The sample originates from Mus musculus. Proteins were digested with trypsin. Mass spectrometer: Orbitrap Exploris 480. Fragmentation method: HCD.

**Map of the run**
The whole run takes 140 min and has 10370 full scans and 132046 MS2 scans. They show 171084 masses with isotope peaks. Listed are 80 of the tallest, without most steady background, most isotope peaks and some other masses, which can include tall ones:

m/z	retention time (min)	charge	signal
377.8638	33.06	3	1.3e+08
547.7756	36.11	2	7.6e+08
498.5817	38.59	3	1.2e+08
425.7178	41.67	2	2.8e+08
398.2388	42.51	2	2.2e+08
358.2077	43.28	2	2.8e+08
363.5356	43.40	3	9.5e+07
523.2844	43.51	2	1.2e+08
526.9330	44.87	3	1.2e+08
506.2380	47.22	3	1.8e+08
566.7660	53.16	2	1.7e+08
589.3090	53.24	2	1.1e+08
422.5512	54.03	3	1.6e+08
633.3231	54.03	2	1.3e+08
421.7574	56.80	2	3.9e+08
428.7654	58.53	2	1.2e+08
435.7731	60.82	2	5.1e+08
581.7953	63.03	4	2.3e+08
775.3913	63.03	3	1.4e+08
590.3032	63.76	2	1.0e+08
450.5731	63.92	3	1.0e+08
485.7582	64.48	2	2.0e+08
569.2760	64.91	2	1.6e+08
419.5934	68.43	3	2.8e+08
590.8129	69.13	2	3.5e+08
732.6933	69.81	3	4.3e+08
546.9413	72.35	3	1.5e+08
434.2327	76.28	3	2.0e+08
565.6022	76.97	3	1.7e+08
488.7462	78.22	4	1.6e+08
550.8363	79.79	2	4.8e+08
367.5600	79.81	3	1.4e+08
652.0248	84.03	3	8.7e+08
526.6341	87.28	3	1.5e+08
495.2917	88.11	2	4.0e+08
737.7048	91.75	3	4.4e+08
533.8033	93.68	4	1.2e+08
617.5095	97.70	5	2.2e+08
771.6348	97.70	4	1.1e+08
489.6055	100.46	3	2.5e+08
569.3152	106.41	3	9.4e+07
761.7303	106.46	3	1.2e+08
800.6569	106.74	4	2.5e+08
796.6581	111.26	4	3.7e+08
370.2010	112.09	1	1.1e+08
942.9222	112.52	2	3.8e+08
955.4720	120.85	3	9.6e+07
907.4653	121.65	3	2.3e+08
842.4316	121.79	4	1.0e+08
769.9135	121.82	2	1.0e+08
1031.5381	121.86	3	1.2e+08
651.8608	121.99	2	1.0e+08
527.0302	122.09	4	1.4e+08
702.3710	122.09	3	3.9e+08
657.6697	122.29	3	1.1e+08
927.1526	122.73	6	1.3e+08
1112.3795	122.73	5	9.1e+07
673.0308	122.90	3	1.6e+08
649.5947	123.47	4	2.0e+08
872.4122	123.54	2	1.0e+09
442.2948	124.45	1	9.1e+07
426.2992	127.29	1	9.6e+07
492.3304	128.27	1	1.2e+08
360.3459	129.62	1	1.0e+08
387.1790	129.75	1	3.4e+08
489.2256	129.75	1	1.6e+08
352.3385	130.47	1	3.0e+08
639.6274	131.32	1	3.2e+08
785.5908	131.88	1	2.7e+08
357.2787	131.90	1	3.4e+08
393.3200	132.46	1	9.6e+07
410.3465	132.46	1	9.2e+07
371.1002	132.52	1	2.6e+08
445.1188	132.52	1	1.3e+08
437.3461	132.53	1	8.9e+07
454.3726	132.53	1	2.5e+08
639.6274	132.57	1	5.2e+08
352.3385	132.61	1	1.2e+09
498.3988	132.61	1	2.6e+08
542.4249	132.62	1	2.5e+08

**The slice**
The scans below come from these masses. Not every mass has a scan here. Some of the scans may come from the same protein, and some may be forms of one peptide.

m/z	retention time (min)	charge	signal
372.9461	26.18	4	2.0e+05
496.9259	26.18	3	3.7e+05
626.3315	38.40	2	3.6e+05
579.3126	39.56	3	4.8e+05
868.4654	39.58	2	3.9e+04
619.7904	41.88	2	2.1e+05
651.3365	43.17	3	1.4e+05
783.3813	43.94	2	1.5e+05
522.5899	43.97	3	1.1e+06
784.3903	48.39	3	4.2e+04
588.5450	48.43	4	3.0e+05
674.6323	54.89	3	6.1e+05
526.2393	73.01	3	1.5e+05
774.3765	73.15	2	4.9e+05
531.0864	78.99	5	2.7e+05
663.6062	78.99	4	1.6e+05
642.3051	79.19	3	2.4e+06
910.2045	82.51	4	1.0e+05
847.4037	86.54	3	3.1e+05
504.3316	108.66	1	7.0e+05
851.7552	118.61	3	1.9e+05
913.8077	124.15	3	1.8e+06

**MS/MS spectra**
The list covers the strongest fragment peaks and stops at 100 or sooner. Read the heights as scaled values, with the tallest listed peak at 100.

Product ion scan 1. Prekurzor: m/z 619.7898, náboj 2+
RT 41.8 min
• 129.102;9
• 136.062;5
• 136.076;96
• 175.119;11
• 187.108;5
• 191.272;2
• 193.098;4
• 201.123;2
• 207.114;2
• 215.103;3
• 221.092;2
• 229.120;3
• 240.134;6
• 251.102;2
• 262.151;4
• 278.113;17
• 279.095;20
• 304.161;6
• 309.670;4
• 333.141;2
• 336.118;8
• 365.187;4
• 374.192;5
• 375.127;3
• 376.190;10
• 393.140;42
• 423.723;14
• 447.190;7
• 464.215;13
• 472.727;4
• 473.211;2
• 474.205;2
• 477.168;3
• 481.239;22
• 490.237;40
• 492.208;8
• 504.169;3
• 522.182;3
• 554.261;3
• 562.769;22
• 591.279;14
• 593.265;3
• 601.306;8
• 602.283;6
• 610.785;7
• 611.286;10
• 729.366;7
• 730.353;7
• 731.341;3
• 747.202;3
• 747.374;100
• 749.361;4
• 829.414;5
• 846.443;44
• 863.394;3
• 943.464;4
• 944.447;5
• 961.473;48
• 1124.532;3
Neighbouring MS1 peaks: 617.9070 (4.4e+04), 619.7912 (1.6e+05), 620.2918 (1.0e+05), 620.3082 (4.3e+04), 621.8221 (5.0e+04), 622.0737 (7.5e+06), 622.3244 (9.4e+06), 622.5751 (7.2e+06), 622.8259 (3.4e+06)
Assignments: 136.076: immonium Y; 175.119: y1; 187.108: internal DV-CO; 193.098: internal GY-CO; 201.123: internal VE-CO; 215.103: internal DV; 221.092: internal GY; 229.120: internal VE; 251.102: internal YD-CO; 262.151: y2; 278.113: b3; 279.095: internal YD; 309.670: y5++; 336.118: internal GYD; 365.187: y6-H2O++; 374.192: y6++; 375.127: b4-H2O; 376.190: y3; 393.140: b4; 423.723: y7++; 464.215: a5; 472.727: y8-NH3++; 473.211: y4-NH3; 474.205: b5-H2O; 481.239: y8++; 490.237: y4; 492.208: b5; 554.261: y9-NH3++; 562.769: y9++; 591.279: y10++; 601.306: y5-NH3; 610.785: precursor-H2O++; 611.286: precursor-NH3++; 729.366: y6-H2O; 730.353: y6-NH3; 731.341: b7-H2O; 747.374: y6; 829.414: y7-NH3; 846.443: y7; 863.394: b8; 943.464: y8-H2O; 944.447: y8-NH3; 961.473: y8; 1124.532: y9
First choice: GGYDVEKNNSR
Chance of being right: 99%
From: Histone H1.5 (H1-5, P43276)

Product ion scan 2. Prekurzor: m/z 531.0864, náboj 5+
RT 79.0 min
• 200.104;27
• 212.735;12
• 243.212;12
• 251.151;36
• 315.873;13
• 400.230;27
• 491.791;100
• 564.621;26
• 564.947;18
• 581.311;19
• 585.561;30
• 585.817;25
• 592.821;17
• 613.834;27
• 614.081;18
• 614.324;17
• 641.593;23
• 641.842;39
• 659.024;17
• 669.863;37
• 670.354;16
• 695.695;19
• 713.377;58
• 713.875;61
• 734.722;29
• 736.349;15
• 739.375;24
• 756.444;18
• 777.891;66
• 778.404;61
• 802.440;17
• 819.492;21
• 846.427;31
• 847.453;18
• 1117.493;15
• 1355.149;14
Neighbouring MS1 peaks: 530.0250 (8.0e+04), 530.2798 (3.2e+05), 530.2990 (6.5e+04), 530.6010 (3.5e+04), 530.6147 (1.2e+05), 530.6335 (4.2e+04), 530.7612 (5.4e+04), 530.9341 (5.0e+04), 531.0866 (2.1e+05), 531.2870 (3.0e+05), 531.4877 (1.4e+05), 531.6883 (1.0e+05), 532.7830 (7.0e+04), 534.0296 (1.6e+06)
Assignments: 200.104: b2; 251.151: internal LH; 400.230: y3; 491.791: y8++; 564.621: y15+++; 592.821: y10++; 613.834: b11++; 659.024: y18+++; 669.863: y12++; 713.377: y13++; 713.875: y13++ isotope; 734.722: y20+++; 777.891: b15++; 846.427: y15++
First choice: AQLHVQGLLHESGPSDDRIVVPQR
Chance of being right: 90%
From: Protein spinster homolog 1 (Spns1, Q8R0G7)

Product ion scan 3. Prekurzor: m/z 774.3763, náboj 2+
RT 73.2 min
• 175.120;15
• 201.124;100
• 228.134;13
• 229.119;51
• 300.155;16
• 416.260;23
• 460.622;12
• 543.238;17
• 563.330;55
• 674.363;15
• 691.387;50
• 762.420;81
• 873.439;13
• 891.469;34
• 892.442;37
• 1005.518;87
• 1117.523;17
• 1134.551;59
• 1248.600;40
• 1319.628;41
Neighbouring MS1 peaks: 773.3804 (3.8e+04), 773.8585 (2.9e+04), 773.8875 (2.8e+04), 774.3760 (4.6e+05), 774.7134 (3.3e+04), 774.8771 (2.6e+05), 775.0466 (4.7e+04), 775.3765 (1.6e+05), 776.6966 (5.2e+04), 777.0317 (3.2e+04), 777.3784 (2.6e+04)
Assignments: 175.120: y1; 201.124: a2; 229.119: b2; 300.155: b3; 416.260: y3; 543.238: b5; 563.330: y4; 674.363: y5-NH3; 691.387: y5; 762.420: y6; 891.469: y7; 1005.518: y8; 1117.523: y9-NH3; 1134.551: y9; 1248.600: y10; 1319.628: y11
First choice: DIANENEAQFQIR
Chance of being right: 99%
From: AP-1 complex subunit beta-1 (Ap1b1, O35643)

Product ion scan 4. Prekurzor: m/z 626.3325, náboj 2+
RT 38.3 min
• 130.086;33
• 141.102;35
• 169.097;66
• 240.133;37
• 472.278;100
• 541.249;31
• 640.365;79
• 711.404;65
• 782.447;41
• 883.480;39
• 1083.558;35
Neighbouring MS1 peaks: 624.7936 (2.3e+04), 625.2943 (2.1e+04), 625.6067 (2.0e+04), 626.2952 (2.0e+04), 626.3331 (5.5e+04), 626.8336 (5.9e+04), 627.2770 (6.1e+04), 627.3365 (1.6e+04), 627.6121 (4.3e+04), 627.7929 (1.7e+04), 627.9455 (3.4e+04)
Assignments: 130.086: y1-NH3; 141.102: a2; 169.097: b2; 240.133: b3; 472.278: y4; 640.365: y6; 711.404: y7; 782.447: y8; 883.480: y9; 1083.558: y11
First choice: APAETAAPAPVEK
Chance of being right: 99%
From: Histone H1.5 (H1-5, P43276)

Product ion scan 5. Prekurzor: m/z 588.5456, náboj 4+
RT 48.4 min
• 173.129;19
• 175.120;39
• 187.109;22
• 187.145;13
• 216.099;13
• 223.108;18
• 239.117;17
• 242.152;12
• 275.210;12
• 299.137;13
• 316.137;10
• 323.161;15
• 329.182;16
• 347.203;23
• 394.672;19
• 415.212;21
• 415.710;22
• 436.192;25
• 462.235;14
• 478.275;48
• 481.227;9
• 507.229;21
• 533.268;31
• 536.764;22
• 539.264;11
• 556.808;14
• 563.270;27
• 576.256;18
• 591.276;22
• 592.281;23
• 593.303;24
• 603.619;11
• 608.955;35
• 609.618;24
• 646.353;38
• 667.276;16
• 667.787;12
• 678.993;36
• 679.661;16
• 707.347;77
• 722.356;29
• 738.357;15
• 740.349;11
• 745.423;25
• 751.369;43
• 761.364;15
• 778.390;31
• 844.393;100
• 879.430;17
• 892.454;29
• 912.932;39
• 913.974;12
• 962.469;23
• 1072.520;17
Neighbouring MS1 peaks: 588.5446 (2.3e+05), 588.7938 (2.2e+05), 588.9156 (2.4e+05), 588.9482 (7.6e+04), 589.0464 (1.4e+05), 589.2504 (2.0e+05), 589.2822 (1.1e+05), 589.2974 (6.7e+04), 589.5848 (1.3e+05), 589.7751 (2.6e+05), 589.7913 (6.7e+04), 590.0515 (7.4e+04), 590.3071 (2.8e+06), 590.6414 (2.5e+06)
Assignments: 175.120: y1; 187.109: b2; 223.108: y4-NH3++; 329.182: internal SLQ; 347.203: y3; 415.212: y7-H2O++; 415.710: y7-NH3++; 462.235: y4; 563.270: y14+++; 591.276: y5; 608.955: y15+++; 722.356: y18+++; 738.357: y12++; 751.369: y19+++; 844.393: y14++; 912.932: y15++; 962.469: y8
First choice: VSLQVHPDRVEEDQKEDATR
Chance of being right: 99%
From: DnaJ homolog subfamily C member 9 (Dnajc9, Q91WN1)

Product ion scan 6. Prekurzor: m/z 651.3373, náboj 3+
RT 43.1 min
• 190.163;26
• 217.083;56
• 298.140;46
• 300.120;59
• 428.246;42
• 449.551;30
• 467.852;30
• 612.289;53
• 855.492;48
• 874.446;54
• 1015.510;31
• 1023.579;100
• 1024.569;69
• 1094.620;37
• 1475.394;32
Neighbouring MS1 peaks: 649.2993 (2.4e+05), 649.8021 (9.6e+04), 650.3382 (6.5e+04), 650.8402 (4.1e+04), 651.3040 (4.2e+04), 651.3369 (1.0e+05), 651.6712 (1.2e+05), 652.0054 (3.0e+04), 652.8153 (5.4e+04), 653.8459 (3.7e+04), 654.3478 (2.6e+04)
Assignments: 217.083: b2; 298.140: internal PAE; 300.120: b3-H2O; 428.246: y8++; 855.492: y8; 1023.579: y10; 1094.620: y11
First choice: SETAPAETAAPAPVEKSPAK
Chance of being right: 60%
From: Histone H1.5 (H1-5, P43276), if the peptide is right

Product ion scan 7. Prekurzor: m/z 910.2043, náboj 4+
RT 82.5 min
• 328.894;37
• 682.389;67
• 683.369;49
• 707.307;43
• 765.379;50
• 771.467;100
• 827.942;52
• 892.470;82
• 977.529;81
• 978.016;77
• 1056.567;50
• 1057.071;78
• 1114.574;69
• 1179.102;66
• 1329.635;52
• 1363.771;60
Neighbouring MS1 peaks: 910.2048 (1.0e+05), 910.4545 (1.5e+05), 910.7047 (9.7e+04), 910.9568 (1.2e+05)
Assignments: 682.389: y12++; 771.467: y7; 827.942: y14++; 892.470: y15++; 977.529: y17++; 1056.567: y19++; 1057.071: y19++ isotope; 1363.771: y12
First choice: TVGPTEVAQVGGADEDGTGLEQYPTEHKPSVIVTR
Chance of being right: 60%
From: Mitotic deacetylase associated SANT domain protein (Mideas, E9Q2I4), if the peptide is right

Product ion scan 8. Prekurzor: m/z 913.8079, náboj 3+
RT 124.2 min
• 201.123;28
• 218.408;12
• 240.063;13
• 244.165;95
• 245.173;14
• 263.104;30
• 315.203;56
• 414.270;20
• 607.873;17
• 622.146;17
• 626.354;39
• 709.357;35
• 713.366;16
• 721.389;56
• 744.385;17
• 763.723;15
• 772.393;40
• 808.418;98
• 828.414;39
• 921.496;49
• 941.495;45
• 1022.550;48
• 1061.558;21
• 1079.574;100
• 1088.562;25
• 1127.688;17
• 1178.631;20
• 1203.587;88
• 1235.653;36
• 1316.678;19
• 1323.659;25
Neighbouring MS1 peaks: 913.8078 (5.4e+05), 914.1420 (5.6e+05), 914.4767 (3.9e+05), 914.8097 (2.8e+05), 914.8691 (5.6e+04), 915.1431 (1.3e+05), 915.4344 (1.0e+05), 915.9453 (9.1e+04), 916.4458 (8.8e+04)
Assignments: 201.123: internal IS; 244.165: y2; 263.104: internal FD; 315.203: y3; 414.270: y4; 626.354: b7; 721.389: y7; 808.418: y8; 828.414: b9; 921.496: y9; 941.495: b10; 1022.550: y10; 1061.558: y11-H2O; 1079.574: y11; 1088.562: b11; 1178.631: y12; 1203.587: b12; 1235.653: y13; 1316.678: b13
First choice: APISSGLSDLFDLTSGVGTLSGSYVAPK
Chance of being right: 98%
From: AP-1 complex subunit beta-1 (Ap1b1, O35643)

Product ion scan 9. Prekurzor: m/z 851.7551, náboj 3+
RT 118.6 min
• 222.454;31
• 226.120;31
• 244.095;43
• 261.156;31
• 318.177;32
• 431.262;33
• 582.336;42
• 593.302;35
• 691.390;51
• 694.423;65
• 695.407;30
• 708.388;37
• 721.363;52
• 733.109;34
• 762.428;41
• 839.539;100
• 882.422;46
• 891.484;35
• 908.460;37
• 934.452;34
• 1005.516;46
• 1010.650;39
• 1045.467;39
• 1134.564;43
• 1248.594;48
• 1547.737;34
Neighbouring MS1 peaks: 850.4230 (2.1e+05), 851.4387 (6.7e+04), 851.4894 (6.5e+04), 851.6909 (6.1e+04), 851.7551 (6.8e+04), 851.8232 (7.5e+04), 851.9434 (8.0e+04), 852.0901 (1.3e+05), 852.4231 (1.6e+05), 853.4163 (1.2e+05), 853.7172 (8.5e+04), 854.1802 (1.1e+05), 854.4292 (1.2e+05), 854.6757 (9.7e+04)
Relative to scan 3, this peptide measures about 1005.51 Da heavier. The peaks in common include scan 3's y5, y6, y7, y8, y9 and y10.
Assignments: 691.390: y5; 762.428: y6; 891.484: y7; 1005.516: y8; 1134.564: y9; 1248.594: y10; 1547.737: y13
First choice: QMFLATWKDIANENEAQFQIR
Chance of being right: 90%
From: AP-1 complex subunit beta-1 (Ap1b1, O35643)

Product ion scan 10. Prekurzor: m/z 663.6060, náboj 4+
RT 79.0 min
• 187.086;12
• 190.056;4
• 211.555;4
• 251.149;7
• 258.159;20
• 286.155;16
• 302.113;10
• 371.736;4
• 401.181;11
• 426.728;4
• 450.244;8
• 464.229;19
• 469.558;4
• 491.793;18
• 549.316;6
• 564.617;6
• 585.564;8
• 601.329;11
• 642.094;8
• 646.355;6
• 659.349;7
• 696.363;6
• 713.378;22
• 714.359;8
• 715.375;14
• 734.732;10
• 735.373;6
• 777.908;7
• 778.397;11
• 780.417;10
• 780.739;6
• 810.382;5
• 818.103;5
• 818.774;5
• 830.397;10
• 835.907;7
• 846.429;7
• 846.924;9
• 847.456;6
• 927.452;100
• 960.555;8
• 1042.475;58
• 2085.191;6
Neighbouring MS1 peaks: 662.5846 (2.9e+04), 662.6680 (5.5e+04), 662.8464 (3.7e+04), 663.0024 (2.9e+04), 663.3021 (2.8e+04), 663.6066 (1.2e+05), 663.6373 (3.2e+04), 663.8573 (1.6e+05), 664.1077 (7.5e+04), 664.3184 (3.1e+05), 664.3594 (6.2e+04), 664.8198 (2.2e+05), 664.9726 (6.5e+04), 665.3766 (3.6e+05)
The same neutral mass as scan 2, in a different charge state and at about the same time. The peaks in common include scan 2's b15++, y8++, y13++, y15++, y15+++ and y20+++.
Assignments: 286.155: y2-NH3; 450.244: b4; 491.793: y8++; 549.316: b5; 564.617: y15+++; 585.564: y21++++; 659.349: precursor-NH3++++; 713.378: y13++; 734.732: y20+++; 777.908: b15++; 780.417: y21+++; 818.103: y22+++; 846.429: y15++; 846.924: y15++ isotope; 960.555: b9
First choice: AQLHVQGLLHESGPSDDRIVVPQR
Chance of being right: 90%
From: Protein spinster homolog 1 (Spns1, Q8R0G7)
Looks chimeric with: VWDPDNPLTDR, charge 2, m/z 664.32; its peaks: 401.181: b3; 601.329: y5; 715.375: y6; 830.397: y7; 927.452: y8; 1042.475: y9

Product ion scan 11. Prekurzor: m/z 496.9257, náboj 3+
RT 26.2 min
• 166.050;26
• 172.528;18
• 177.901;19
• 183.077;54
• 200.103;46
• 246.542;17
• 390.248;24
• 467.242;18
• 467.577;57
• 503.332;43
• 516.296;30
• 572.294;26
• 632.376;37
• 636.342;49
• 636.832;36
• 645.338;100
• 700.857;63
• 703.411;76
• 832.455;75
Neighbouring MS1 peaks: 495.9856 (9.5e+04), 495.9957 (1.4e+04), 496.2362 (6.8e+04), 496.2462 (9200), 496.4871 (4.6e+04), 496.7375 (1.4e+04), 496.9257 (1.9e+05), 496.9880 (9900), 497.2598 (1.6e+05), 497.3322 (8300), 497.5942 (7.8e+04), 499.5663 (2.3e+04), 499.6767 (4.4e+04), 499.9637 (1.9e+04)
Assignments: 183.077: b2-NH3; 200.103: b2; 390.248: y3; 503.332: y4; 516.296: y9++; 632.376: y5; 636.342: y11-H2O++; 636.832: y11-NH3++; 645.338: y11++; 700.857: y12-NH3++; 703.411: y6; 832.455: y7
First choice: AQEEAKEAELSRK
Chance of being right: 99%
From: DnaJ homolog subfamily C member 9 (Dnajc9, Q91WN1)

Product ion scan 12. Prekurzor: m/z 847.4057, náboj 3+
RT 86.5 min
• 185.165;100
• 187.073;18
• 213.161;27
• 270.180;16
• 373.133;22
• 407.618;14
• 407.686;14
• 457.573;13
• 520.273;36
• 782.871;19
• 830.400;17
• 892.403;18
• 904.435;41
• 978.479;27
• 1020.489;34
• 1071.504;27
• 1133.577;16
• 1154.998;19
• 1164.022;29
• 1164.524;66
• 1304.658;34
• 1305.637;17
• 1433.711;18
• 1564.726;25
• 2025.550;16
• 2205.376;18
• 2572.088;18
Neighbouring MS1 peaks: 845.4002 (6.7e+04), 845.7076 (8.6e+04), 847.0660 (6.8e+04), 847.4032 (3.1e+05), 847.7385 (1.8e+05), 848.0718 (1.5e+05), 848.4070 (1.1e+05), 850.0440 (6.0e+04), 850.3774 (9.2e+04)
Assignments: 185.165: a2; 187.073: internal GE; 213.161: b2; 270.180: b3; 373.133: internal QED; 520.273: y5; 782.871: y14++; 892.403: y8; 904.435: y17++; 1020.489: y9; 1133.577: y10; 1154.998: y22-H2O++; 1164.022: y22++; 1164.524: y22++ isotope; 1304.658: y12; 1433.711: y13; 1564.726: y14
First choice: VLGEGEFGSVMEGNLKQEDGTSQK isolated at M+1
Chance of being right: 90%
From: Tyrosine-protein kinase Mer (Mertk, Q60805)

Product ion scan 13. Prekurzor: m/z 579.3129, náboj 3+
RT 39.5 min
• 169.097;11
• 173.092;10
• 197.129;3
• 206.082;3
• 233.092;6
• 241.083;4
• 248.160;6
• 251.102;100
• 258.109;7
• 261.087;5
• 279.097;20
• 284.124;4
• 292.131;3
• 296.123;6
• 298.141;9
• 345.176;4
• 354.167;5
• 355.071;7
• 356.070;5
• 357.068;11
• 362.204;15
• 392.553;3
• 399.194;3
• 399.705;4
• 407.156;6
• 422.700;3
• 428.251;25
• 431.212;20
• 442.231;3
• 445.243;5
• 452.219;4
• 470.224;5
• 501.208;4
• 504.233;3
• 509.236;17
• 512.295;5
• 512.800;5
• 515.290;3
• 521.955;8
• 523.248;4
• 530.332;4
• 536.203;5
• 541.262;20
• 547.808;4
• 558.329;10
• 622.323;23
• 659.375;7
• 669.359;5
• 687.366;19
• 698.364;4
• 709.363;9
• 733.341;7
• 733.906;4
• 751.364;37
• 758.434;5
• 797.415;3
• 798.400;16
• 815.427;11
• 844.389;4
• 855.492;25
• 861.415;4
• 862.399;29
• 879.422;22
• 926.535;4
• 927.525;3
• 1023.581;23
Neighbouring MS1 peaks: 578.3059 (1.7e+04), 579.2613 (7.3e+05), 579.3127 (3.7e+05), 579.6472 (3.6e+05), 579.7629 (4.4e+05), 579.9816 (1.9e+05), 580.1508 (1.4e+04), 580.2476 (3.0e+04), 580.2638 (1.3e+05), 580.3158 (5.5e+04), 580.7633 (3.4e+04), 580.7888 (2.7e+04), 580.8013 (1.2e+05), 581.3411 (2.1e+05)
Assignments: 173.092: b2; 428.251: y8++; 442.231: a5; 452.219: b5-H2O; 470.224: b5; 512.295: y10++; 512.800: y10++ isotope; 530.332: y5; 547.808: y11++; 659.375: y6; 698.364: y14++; 733.906: y15++; 758.434: y7; 855.492: y8; 926.535: y9; 1023.581: y10
First choice: TAPAETAAPAPVEKSPAK
Chance of being right: 99%
From: Histone H1.5 (H1-5, P43276)

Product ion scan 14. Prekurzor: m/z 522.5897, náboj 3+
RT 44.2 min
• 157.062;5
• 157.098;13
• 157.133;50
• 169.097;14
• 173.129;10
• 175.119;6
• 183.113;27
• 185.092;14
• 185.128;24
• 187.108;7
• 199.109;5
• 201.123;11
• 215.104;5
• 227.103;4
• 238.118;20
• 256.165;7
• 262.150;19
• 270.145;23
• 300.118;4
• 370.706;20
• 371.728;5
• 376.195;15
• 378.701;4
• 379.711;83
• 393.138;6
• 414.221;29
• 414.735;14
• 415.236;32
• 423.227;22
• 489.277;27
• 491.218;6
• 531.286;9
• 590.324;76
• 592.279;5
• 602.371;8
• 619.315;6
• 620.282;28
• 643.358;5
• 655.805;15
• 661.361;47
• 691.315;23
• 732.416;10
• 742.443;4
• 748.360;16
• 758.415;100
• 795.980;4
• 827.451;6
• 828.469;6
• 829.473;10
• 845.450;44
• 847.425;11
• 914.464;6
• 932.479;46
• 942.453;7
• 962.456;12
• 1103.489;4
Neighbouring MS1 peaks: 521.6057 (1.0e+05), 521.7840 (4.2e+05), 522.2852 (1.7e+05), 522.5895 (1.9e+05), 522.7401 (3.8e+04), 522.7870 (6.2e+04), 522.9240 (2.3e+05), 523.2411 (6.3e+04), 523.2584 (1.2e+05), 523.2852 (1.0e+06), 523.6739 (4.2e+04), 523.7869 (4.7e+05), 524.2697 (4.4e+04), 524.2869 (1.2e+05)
Relative to scan 1, this peptide measures about 327.18 Da heavier. Recurring here: scan 1's y1, y2 and y3.
Assignments: 157.133: a2; 175.119: y1; 185.128: b2; 256.165: b3; 262.150: y2; 376.195: y3; 393.138: internal GGYD; 491.218: y4; 619.315: y5; 620.282: y11++; 655.805: y12++; 691.315: y13++; 748.360: y6; 847.425: y7; 962.456: y8
First choice: ALAAGGYDVEKN(deam)NSR
Chance of being right: 85%
Runners-up: ALAAGGYDVEKNN(deam)SR [10%]
From: Histone H1.5 (H1-5, P43276)

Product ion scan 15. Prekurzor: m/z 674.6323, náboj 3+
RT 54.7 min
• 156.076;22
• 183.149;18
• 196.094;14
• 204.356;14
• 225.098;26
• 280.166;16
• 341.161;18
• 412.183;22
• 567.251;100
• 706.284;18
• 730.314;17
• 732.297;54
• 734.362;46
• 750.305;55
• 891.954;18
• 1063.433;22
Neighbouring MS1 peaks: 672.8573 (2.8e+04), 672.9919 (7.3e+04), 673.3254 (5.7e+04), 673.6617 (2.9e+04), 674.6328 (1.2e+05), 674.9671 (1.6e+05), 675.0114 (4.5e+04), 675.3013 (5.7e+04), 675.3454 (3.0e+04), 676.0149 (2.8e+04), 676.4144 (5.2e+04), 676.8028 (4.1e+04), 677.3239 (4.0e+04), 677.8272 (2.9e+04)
Assignments: 156.076: y1; 225.098: b2; 412.183: internal PEGQ; 567.251: y5; 730.314: y6; 732.297: b7-H2O; 750.305: b7
First choice: SHSSSYTPLSGSTYPEGQH
Chance of being right: 90%
From: H2-M beta1 (H2-DMb1, Q31094)

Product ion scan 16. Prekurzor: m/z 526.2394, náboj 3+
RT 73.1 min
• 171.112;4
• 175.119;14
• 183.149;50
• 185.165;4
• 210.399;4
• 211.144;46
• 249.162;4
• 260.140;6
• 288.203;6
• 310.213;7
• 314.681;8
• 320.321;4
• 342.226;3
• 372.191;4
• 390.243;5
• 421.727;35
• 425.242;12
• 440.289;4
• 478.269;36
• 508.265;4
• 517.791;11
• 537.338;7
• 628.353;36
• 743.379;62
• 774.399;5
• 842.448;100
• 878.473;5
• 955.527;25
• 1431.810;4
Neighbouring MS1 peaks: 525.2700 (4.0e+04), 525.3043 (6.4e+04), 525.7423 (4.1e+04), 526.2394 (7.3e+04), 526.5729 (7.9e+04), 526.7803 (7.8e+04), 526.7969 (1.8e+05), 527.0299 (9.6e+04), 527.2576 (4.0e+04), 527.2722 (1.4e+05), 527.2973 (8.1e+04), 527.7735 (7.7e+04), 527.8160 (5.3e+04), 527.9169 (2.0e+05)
Assignments: none made
First choice: not identified

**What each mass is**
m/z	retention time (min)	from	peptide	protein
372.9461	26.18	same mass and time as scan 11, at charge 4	AQEEAKEAELSRK	Dnajc9
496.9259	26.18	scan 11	AQEEAKEAELSRK	Dnajc9
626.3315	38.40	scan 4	APAETAAPAPVEK	H1-5
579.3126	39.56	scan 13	TAPAETAAPAPVEKSPAK	H1-5
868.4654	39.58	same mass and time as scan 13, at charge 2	TAPAETAAPAPVEKSPAK	H1-5
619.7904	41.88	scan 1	GGYDVEKNNSR	H1-5
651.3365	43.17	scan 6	SETAPAETAAPAPVEKSPAK (uncertain)	H1-5, if the peptide is right
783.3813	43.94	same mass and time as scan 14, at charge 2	ALAAGGYDVEKN(deam)NSR (site uncertain)	H1-5
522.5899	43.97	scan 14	ALAAGGYDVEKN(deam)NSR (site uncertain)	H1-5
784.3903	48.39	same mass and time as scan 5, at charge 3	VSLQVHPDRVEEDQKEDATR	Dnajc9
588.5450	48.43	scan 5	VSLQVHPDRVEEDQKEDATR	Dnajc9
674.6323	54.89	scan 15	SHSSSYTPLSGSTYPEGQH	H2-DMb1
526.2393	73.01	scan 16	unknown	-
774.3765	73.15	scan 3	DIANENEAQFQIR	Ap1b1
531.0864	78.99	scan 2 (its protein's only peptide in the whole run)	AQLHVQGLLHESGPSDDRIVVPQR	Spns1 (rests on one peptide)
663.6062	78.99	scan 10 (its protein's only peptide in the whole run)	AQLHVQGLLHESGPSDDRIVVPQR	Spns1 (rests on one peptide)
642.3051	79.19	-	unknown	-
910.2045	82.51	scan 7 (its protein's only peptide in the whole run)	TVGPTEVAQVGGADEDGTGLEQYPTEHKPSVIVTR (uncertain)	Mideas, if the peptide is right (rests on one peptide)
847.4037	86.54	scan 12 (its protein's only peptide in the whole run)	VLGEGEFGSVMEGNLKQEDGTSQK isolated at M+1	Mertk (rests on one peptide)
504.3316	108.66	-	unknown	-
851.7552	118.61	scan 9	QMFLATWKDIANENEAQFQIR	Ap1b1
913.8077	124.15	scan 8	APISSGLSDLFDLTSGVGTLSGSYVAPK	Ap1b1

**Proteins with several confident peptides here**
- Scans 1, 4, 13 and 14: 4 peptides of Histone H1.5 (H1-5, P43276). These scans cover residues 4-21 and 65-79 of its 223 residues. Scan 6 may belong here too.
- Scans 3, 8 and 9: 3 peptides of AP-1 complex subunit beta-1 (Ap1b1, O35643). These scans cover residues 690-717 and 841-861 of its 943 residues.
- Scans 5 and 11: 2 peptides of DnaJ homolog subfamily C member 9 (Dnajc9, Q91WN1). These scans cover residues 38-57 and 193-205 of its 259 residues.